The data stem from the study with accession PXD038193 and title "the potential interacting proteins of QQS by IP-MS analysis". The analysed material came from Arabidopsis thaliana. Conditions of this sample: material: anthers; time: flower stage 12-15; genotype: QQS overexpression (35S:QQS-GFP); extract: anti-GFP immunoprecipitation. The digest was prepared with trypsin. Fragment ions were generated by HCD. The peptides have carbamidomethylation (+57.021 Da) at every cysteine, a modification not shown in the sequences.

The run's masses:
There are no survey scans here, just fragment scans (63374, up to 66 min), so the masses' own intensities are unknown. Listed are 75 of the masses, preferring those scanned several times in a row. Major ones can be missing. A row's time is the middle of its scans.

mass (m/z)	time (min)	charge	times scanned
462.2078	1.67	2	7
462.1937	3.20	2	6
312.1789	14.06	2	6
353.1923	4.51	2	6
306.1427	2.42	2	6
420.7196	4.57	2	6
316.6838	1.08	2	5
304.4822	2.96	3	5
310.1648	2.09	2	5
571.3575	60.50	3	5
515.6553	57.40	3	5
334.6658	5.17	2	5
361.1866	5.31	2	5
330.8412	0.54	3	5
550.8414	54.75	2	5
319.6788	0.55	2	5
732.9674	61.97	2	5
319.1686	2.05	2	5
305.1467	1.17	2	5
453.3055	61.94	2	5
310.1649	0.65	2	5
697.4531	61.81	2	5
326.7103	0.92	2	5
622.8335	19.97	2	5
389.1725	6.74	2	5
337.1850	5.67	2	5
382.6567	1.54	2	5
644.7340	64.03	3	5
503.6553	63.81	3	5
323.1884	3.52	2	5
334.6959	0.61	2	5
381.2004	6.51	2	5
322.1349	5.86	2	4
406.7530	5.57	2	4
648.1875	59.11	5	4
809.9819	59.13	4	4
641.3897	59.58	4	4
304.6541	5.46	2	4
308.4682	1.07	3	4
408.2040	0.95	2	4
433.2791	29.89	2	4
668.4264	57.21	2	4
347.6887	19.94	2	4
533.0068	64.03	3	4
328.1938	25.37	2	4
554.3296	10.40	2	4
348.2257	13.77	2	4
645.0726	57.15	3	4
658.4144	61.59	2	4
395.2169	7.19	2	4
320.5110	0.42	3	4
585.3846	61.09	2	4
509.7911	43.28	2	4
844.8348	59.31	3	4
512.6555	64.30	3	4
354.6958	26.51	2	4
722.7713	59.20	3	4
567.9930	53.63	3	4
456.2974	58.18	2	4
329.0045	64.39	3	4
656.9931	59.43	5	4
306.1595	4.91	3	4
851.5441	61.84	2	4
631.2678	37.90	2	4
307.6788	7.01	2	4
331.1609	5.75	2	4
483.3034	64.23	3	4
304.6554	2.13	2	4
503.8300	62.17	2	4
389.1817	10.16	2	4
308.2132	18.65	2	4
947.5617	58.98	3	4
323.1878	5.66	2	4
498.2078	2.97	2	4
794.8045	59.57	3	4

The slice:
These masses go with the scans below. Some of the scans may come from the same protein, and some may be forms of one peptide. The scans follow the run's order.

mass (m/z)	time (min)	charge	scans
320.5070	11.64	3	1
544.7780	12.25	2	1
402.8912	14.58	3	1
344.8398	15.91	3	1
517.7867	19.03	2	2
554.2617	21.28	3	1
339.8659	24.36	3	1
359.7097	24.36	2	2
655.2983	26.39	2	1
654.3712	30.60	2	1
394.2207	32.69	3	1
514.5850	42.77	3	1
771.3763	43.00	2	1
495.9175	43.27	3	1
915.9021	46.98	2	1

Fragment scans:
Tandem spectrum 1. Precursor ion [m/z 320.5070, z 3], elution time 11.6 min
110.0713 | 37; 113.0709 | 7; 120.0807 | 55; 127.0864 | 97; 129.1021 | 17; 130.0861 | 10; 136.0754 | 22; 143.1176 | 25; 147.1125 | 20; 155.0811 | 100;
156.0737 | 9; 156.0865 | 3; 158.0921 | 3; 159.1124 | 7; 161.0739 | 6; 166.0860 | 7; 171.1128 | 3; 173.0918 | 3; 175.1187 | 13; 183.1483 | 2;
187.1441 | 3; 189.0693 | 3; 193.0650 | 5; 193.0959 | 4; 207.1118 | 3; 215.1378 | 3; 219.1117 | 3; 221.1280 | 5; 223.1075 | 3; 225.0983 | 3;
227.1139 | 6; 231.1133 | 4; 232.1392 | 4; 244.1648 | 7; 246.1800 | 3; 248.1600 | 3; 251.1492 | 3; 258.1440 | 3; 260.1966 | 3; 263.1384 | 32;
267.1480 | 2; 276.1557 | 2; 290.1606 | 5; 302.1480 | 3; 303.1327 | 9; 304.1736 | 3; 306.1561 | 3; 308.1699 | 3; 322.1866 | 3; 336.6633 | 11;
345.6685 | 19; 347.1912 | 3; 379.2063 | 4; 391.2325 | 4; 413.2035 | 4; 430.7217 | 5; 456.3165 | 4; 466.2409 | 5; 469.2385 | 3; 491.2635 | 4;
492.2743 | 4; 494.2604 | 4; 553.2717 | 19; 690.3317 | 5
Candidate peptides:
  VGIHSSGFR, probability 99%
From: DEAD-box ATP-dependent RNA helicase 56 (RH56, Q9LFN6)
Assignments:
120.0807 imm(F)
110.0713 imm(H)
345.6685 y6++
553.2717 y5
129.1021 a2
175.1187 y1
336.6633 y6-H2O++
690.3317 y6
466.2409 y4
430.7217 y8++
379.2063 y3
308.1699 GIH internal
158.0921 y1-NH3
304.1736 y2-H2O
322.1866 y2

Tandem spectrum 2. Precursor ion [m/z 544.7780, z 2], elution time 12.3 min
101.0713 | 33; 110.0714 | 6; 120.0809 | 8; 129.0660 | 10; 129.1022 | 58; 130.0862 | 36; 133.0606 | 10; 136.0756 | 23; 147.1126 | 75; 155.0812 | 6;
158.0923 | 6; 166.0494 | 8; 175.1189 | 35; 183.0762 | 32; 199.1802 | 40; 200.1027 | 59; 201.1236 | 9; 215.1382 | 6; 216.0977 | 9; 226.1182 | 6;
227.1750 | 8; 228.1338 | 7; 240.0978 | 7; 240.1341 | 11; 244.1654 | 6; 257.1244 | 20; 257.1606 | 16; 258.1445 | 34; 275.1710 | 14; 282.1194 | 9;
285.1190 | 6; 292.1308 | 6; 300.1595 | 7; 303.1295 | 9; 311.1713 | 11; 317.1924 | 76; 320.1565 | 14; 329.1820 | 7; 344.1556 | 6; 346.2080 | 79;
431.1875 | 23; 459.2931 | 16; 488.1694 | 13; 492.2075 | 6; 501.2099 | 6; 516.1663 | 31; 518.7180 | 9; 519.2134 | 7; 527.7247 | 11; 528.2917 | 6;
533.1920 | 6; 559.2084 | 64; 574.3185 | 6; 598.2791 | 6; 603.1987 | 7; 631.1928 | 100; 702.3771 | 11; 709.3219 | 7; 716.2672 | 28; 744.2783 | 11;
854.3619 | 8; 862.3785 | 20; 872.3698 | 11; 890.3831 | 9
Candidate peptides:
  LIENEDEVK, probability 90%
From: Uncharacterized protein F9D24.20 (ECAP, Q9M2K5)
Assignments:
147.1126 y1
129.1022 y1-H2O
199.1802 a2
130.0862 y1-NH3
862.3785 y7
227.1750 b2

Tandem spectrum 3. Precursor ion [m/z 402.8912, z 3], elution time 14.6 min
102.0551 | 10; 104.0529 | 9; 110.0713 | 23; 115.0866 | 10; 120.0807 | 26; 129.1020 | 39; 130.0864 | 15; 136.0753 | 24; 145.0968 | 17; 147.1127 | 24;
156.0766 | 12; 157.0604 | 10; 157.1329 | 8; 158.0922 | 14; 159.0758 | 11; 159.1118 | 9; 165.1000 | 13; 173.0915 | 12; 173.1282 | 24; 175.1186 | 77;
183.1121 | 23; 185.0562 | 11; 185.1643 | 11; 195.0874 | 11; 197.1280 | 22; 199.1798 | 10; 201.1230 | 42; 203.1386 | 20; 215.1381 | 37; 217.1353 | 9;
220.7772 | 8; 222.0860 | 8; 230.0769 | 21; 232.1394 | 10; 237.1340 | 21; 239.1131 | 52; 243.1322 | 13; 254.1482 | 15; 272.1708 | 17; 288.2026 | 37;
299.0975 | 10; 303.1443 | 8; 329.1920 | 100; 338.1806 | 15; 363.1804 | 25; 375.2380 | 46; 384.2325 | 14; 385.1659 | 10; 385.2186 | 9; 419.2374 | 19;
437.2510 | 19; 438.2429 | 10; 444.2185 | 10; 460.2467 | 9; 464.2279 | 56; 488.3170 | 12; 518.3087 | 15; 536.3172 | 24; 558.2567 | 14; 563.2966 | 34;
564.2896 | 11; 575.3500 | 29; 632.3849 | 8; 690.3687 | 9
Candidate peptides:
  VHTVVLNDPGR, probability 99%
From: Photosystem II CP47 reaction center protein (psbB, P56777)
Assignments:
329.1920 y3
175.1186 y1
536.3172 b5
110.0713 imm(H)
237.1340 b2
419.2374 b4-H2O
437.2510 b4
338.1806 b3
518.3087 b5-H2O
158.0922 y1-NH3
558.2567 y5
165.1000 y3++
232.1394 y2
444.2185 y4

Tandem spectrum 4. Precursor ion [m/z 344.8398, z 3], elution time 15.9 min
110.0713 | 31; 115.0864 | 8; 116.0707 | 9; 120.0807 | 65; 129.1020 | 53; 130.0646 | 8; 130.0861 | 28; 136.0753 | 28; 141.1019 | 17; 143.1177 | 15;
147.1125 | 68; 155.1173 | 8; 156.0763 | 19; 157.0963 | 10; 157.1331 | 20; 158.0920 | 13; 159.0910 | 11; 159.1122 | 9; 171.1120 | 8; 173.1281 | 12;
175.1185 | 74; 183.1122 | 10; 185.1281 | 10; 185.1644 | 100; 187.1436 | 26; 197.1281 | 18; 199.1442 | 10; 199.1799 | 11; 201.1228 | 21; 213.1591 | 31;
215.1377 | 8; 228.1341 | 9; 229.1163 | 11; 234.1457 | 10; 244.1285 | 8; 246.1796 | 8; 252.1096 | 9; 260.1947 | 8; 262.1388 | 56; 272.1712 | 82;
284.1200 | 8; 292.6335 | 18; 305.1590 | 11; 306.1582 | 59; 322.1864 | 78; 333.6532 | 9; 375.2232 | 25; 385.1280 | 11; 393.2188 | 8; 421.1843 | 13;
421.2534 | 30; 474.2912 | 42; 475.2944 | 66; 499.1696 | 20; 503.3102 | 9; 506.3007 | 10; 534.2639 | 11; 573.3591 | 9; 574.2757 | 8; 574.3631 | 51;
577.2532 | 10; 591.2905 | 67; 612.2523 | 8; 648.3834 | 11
Candidate peptides:
  SCHNLVFR, probability 99%
From: Pectin acetylesterase 10 (PAE10, Q66GM8) (or a close relative)
Assignments:
322.1864 y2
175.1185 y1
120.0807 imm(F)
110.0713 imm(H)
421.2534 y3
499.1696 b4
421.1843 b7-NH3++
158.0920 y1-NH3
648.3834 y5
385.1280 b3
305.1590 y2-NH3
612.2523 b5
393.2188 y6++

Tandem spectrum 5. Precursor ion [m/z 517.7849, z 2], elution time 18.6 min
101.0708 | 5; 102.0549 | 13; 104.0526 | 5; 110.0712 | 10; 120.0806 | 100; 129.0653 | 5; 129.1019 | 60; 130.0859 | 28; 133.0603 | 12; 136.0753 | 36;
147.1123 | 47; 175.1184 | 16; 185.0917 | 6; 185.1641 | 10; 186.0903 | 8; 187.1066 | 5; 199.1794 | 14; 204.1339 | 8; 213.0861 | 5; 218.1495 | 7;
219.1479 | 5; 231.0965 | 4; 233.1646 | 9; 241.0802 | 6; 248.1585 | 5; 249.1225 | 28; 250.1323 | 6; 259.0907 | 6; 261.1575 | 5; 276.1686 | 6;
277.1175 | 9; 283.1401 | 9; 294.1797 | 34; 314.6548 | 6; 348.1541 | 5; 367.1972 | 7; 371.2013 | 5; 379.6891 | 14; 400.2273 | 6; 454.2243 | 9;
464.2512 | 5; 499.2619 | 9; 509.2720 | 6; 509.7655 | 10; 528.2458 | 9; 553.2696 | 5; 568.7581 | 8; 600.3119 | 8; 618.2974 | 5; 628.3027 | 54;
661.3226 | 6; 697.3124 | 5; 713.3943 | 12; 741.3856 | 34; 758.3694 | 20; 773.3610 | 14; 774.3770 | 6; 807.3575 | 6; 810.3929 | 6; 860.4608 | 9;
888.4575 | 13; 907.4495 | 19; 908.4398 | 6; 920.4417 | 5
Candidate peptides:
  RDVQEIFK, probability 98%
From: DEAD-box ATP-dependent RNA helicase 56 (RH56, Q9LFN6)
Assignments:
120.0806 imm(F)
129.1019 y1-H2O
628.3027 b5
147.1123 y1
294.1797 y2
741.3856 b6
130.0859 y1-NH3
102.0549 imm(E)
888.4575 b7
713.3943 a6
860.4608 a7
499.2619 b4
233.1646 IF-CO internal
600.3119 a5
276.1686 y2-H2O
509.2720 p-NH3++
250.1323 b4++
314.6548 b5++
101.0708 imm(Q)
261.1575 IF internal
371.2013 b3

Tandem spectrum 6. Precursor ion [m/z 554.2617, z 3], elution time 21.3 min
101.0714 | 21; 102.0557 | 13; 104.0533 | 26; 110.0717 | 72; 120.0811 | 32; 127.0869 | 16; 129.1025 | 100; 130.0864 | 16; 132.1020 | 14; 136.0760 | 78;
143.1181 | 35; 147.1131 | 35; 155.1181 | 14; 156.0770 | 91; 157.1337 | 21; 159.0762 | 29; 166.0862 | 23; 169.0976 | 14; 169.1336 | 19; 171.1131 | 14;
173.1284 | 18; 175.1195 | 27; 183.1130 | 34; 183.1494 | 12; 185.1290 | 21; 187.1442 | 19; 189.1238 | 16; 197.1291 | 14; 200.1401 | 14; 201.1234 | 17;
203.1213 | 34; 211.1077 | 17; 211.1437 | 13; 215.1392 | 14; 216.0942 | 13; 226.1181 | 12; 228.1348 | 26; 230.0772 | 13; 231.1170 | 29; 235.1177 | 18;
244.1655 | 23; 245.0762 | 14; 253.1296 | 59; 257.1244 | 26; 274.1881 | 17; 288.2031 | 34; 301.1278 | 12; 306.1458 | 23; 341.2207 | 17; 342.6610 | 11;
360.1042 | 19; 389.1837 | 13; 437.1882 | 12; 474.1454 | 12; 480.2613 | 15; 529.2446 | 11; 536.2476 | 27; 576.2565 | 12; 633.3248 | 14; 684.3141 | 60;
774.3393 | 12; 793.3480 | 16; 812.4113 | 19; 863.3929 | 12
Candidate peptides:
  LNDEDYVKPAMQTH, probability 80%
From: Metacaspase-4 (AMC4, O64517), if the peptide is right
Assignments:
156.0770 y1
136.0760 imm(Y)
110.0717 imm(H)
684.3141 y6
228.1348 b2
257.1244 y2
104.0533 imm(M)
101.0714 imm(Q)
812.4113 y7
360.1042 DED internal
211.1077 b2-NH3
200.1401 a2
102.0557 imm(E)
774.3393 y13++
474.1454 NDED internal
342.6610 y6++
529.2446 b9-NH3++

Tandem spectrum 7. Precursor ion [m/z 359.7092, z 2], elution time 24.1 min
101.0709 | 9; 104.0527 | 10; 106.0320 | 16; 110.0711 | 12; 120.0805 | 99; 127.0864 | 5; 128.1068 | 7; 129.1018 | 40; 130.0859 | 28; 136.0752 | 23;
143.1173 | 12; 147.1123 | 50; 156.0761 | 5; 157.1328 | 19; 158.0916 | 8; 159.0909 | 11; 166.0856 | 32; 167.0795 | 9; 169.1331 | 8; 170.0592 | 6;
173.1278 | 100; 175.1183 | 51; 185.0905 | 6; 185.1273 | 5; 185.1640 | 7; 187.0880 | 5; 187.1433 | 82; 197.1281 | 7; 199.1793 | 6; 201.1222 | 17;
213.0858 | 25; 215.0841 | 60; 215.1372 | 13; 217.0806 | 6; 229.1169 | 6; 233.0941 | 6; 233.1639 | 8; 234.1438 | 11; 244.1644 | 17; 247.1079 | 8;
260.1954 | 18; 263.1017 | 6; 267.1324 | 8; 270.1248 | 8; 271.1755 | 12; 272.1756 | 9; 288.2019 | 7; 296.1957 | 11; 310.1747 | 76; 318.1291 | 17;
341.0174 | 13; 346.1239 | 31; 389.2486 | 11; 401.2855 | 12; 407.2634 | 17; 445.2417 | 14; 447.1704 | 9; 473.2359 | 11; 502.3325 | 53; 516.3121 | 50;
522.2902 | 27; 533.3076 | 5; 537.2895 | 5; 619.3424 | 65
Candidate peptides:
  TDGKAVK, probability 35%
Assignments:
502.3325 y5
147.1123 y1
129.1018 y1-H2O
130.0859 y1-NH3
445.2417 a5
473.2359 b5
217.0806 b2

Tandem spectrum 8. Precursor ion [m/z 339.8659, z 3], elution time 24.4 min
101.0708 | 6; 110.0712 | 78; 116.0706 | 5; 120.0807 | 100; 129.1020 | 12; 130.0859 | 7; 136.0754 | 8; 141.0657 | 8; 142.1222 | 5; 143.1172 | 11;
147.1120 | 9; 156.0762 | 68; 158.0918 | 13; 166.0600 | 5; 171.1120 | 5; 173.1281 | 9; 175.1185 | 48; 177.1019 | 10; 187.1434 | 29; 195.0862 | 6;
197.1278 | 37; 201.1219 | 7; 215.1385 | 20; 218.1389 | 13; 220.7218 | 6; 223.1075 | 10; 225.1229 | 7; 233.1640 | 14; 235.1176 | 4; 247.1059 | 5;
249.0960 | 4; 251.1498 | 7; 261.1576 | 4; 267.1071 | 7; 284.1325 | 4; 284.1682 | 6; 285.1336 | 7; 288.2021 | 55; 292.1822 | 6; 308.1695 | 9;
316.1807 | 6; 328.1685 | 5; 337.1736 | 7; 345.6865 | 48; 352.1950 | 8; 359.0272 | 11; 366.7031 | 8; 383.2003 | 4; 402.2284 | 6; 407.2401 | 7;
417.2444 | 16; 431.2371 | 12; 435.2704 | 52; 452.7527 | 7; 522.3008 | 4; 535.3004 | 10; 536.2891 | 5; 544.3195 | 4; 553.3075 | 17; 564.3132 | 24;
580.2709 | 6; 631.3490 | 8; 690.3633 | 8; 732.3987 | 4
Candidate peptides:
  LTLHGLVQH, probability 99%
From: DEAD-box ATP-dependent RNA helicase 56 (RH56, Q9LFN6) (or a close relative)
Assignments:
110.0712 imm(H)
156.0762 y1
345.6865 y6++
197.1278 b2-H2O
187.1434 a2
215.1385 b2
553.3075 y5
308.1695 LHG internal
352.1950 TLH internal
690.3633 y6
407.2401 HGLV internal
267.1071 y2-NH3
452.7527 y8++
337.1736 y6-NH3++
101.0708 imm(Q)
402.2284 y7++
522.3008 b5
383.2003 y3
284.1325 y2

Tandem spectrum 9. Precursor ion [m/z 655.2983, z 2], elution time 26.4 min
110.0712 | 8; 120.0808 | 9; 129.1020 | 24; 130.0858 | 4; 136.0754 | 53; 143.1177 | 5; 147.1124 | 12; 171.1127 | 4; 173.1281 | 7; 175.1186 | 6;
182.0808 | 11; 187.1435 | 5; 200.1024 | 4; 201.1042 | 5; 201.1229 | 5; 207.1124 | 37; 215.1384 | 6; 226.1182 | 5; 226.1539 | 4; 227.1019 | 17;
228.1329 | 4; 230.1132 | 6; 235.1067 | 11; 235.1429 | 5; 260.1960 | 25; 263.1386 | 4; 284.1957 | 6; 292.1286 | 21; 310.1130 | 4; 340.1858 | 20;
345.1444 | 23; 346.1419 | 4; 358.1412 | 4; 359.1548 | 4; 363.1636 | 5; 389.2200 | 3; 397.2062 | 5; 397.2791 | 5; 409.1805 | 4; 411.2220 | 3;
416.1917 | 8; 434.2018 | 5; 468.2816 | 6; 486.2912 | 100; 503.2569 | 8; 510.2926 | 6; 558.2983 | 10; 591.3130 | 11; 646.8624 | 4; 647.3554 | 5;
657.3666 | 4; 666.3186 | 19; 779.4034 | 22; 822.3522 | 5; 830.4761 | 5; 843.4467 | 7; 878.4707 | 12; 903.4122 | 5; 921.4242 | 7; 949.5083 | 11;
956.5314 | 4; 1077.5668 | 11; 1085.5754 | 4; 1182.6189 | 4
Candidate peptides: none found

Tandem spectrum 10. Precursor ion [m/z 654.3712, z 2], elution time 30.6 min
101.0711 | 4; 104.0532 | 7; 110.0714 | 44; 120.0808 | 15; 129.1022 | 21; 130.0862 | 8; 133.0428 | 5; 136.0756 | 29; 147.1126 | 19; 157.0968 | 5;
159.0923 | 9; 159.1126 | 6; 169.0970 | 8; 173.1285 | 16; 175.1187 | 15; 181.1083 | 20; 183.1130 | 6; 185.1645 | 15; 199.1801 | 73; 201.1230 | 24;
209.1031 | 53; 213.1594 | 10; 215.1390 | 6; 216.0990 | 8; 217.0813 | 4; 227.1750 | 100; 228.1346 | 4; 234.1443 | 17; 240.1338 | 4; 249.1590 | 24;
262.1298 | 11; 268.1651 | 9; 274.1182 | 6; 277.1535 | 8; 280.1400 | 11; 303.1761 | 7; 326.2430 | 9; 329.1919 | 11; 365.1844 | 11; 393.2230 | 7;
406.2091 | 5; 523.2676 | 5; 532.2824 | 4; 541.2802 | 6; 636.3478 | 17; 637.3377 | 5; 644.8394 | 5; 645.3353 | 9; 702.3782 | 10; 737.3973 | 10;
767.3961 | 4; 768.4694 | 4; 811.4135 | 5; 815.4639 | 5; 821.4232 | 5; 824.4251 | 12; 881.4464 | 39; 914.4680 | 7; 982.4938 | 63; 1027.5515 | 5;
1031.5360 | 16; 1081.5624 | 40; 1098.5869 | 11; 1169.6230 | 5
Candidate peptides:
  ILVTGSTGYLGAR, probability 99%
From: RNA helicase (AXX17_At4g38160, A0A178US90)
Assignments:
227.1750 b2
199.1801 a2
982.4938 y10
1081.5624 y11
881.4464 y9
136.0756 imm(Y)
249.1590 YL-CO internal
201.1230 VT internal
636.3478 y6
173.1285 VT-CO internal
185.1645 LV-CO internal
175.1187 y1
824.4251 y8
737.3973 y7
213.1594 LV internal
326.2430 b3
277.1535 YL internal
303.1761 y3
541.2802 y11++
183.1130 VT-H2O internal
532.2824 y11-H2O++
Probable co-eluting peptide: HAALFTSTIMSK, 2+, precursor 653.85. Ions: y1 147.1126, b2 209.1031, y2 234.1443, b3 280.1400, y3 365.1844, b4 393.2230, y7 767.3961, y8 914.4680, y9 1027.5515, y10 1098.5869, y11 1169.6230

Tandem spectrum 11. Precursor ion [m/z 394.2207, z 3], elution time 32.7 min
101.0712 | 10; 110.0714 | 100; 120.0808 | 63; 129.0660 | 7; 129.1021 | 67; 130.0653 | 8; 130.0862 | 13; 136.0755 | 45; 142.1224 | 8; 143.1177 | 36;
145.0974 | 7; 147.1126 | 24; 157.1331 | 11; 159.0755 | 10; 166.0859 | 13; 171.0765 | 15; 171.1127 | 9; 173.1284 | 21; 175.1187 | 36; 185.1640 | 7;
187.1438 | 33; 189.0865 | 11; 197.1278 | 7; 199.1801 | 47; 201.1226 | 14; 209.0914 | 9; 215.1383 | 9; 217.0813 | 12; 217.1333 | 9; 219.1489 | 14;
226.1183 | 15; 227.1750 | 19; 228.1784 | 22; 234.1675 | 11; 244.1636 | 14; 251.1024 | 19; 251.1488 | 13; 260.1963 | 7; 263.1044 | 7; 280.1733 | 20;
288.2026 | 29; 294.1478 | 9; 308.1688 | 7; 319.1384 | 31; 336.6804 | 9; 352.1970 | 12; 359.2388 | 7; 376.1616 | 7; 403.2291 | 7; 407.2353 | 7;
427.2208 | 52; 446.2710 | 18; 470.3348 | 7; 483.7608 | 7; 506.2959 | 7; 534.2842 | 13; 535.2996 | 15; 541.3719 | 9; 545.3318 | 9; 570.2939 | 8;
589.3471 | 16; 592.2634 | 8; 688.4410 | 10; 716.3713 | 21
Against scan 8, this peptide measures about 163.06 Da heavier. Recurring here: scan 8's b2. Moved by the same mass, divided by the ion's charge: scan 8's y1 to 319.1384 (y2 here), y5 to 716.3713 (y6 here), y6++ to 427.2208 (y7++ here), y7++ to 483.7608 (y8++ here), y8++ to 534.2842 (y9++ here).
Candidate peptides:
  LTLHGLVQHY, probability 99%
From: DEAD-box ATP-dependent RNA helicase 56 (RH56, Q9LFN6) (or a close relative)
Assignments:
110.0714 imm(H)
427.2208 y7++
136.0755 imm(Y)
187.1438 a2
319.1384 y2
716.3713 y6
534.2842 y9++
352.1970 TLH internal
101.0712 imm(Q)
215.1383 b2
197.1278 b2-H2O
308.1688 LHG internal
483.7608 y8++

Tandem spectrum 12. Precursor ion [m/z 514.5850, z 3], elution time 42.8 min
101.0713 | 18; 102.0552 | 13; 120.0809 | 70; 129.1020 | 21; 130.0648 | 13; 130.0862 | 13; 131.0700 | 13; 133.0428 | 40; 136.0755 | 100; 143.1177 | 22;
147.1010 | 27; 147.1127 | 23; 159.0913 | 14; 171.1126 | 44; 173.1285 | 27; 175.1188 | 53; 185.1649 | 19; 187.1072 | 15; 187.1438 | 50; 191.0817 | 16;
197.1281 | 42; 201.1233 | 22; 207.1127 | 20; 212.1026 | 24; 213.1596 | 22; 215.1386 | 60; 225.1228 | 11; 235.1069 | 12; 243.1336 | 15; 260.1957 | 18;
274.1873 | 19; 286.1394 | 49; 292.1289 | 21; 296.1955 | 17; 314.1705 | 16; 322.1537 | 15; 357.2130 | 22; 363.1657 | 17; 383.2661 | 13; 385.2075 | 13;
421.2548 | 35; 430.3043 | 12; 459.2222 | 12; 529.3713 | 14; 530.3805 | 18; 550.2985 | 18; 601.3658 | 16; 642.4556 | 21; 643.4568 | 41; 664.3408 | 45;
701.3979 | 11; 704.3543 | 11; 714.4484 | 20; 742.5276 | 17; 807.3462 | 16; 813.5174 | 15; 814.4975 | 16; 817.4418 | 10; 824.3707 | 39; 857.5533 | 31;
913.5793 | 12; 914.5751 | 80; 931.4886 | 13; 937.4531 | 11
Candidate peptides:
  ELAYQICNEFVR, probability 99%
From: DEAD-box ATP-dependent RNA helicase 56 (RH56, Q9LFN6)
Assignments:
136.0755 imm(Y)
120.0809 imm(F)
215.1386 a2
175.1188 y1
664.3408 y5
133.0428 imm(C(cam))
824.3707 y6
421.2548 y3
274.1873 y2
101.0713 imm(Q)
550.2985 y4
363.1657 AYQ internal
807.3462 y6-NH3
314.1705 b3
243.1336 b2
102.0552 a1
459.2222 b4-H2O
225.1228 b2-H2O
937.4531 y7

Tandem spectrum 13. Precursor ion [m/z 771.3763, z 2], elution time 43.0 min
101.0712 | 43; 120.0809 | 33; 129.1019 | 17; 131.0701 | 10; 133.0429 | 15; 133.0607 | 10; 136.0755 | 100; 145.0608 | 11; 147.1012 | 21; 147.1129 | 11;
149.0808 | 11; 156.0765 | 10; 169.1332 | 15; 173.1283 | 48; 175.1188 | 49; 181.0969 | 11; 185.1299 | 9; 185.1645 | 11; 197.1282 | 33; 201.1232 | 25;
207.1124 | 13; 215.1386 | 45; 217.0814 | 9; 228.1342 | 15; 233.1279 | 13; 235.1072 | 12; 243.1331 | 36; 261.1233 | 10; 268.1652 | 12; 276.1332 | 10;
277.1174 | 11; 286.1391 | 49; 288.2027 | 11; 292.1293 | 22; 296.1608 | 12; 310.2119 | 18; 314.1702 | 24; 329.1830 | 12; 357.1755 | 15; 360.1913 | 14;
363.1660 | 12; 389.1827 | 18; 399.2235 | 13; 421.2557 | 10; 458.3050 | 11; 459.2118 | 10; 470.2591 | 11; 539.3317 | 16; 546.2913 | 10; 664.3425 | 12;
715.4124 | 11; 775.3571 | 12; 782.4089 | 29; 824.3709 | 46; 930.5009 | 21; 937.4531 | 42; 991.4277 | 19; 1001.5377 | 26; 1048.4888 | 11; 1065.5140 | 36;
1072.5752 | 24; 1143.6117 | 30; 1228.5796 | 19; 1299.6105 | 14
Same neutral mass as scan 12, in a different charge state and at about the same time. Shared peaks include scan 12's b2, b3, y1, y3, y5, y6 and y7.
Candidate peptides:
  ELAYQICNEFVR, probability 99%
From: DEAD-box ATP-dependent RNA helicase 56 (RH56, Q9LFN6)
Assignments:
136.0755 imm(Y)
175.1188 y1
824.3709 y6
215.1386 a2
101.0712 imm(Q)
937.4531 y7
243.1331 b2
1065.5140 y8
120.0809 imm(F)
314.1702 b3
1228.5796 y9
133.0429 imm(C(cam))
1299.6105 y10
296.1608 b3-H2O
664.3425 y5
363.1660 AYQ internal
1048.4888 y8-NH3
421.2557 y3

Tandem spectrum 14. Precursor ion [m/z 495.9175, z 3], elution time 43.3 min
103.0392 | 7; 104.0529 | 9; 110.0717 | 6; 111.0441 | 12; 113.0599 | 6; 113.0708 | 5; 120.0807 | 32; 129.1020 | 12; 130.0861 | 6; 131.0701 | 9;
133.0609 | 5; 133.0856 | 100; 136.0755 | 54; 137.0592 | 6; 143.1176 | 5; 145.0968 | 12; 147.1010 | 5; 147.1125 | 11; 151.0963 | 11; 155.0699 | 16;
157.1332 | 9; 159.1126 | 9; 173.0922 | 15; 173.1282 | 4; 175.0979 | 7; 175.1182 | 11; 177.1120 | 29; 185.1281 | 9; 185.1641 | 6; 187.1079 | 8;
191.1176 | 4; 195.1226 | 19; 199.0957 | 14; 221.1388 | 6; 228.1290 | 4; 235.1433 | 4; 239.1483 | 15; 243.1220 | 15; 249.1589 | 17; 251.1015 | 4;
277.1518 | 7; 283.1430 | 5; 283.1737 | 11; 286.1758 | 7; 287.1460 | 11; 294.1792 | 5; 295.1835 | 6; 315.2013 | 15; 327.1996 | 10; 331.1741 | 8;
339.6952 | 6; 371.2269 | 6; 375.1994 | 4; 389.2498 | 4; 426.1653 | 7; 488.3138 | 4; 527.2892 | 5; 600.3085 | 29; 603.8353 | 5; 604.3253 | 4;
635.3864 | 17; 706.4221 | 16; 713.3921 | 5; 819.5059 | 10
Candidate peptides:
  LAFYDYIGNNPAK, probability 90%
From: Photosystem II CP47 reaction center protein (psbB, P56777)
Assignments:
136.0755 imm(Y)
120.0807 imm(F)
600.3085 y6
315.2013 y3
129.1020 y1-H2O
147.1125 y1
157.1332 a2
185.1281 b2
426.1653 FYD internal
130.0861 y1-NH3
713.3921 y7
Probable co-eluting peptide: TALAFVTLR, 2+, precursor 496.30. Ions: b2 173.0922, y1 175.1182, b3 286.1758, y3 389.2498, y5 635.3864, y6 706.4221, y7 819.5059

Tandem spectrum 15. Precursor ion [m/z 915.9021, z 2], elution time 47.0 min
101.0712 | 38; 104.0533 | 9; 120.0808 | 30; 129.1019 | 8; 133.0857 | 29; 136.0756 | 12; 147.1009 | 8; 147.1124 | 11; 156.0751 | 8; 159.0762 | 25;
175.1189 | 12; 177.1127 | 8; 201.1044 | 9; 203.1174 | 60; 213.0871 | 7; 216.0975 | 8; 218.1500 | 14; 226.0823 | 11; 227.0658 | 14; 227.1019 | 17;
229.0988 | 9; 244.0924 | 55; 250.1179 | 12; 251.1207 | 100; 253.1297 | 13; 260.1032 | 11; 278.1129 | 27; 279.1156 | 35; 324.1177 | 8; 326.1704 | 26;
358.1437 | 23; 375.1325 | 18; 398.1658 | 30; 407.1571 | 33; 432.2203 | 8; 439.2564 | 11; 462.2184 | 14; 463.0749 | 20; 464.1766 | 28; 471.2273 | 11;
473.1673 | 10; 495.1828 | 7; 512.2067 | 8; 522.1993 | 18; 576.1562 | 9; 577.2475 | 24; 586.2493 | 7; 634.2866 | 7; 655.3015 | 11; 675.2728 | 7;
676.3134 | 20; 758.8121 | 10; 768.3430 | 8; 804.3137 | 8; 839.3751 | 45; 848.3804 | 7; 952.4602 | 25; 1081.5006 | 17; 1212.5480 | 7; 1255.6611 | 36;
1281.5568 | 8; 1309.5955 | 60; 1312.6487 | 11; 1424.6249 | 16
Candidate peptides:
  FMQDPMEIYVDDEAK, probability 99%
From: DEAD-box ATP-dependent RNA helicase 56 (RH56, Q9LFN6)
Assignments:
251.1207 a2
1309.5955 y11
839.3751 y7
101.0712 imm(Q)
279.1156 b2
120.0808 imm(F)
952.4602 y8
577.2475 y5
358.1437 PME internal
676.3134 y6
522.1993 b4
375.1325 MQD internal
1081.5006 y9
1424.6249 y12
218.1500 y2
462.2184 y4
136.0756 imm(Y)
147.1124 y1
655.3015 y11++
471.2273 PMEI internal
473.1673 DPME internal
104.0533 imm(M)
129.1019 y1-H2O
634.2866 PMEIY internal
1212.5480 y10

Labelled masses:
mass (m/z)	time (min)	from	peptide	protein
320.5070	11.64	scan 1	VGIHSSGFR	RH56
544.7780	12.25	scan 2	LIENEDEVK	ECAP
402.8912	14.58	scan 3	VHTVVLNDPGR	psbB
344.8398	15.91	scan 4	SCHNLVFR	PAE10 (or a close relative)
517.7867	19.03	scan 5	RDVQEIFK	RH56
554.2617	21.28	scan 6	LNDEDYVKPAMQTH (uncertain)	AMC4, if the peptide is right
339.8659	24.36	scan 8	LTLHGLVQH	RH56 (or a close relative)
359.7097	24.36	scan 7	TDGKAVK (only a guess)	-
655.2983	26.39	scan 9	unassigned	-
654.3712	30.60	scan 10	ILVTGSTGYLGAR	RNA helicase (A0A178US90)
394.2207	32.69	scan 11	LTLHGLVQHY	RH56 (or a close relative)
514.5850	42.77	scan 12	ELAYQICNEFVR	RH56
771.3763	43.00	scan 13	ELAYQICNEFVR	RH56
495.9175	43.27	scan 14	LAFYDYIGNNPAK	psbB
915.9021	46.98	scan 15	FMQDPMEIYVDDEAK	RH56

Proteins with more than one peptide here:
- Scans 1, 5, 8, 11, 12, 13 and 15: 6 peptides of DEAD-box ATP-dependent RNA helicase 56 (RH56, Q9LFN6). These scans cover residues 41-49, 125-136, 210-217 and 243-267 of its 427 residues. 2 of the peptides could also come from a close relative.
- Scans 3 and 14: 2 peptides of Photosystem II CP47 reaction center protein (psbB, P56777). These scans cover residues 8-18 and 309-321 of its 508 residues.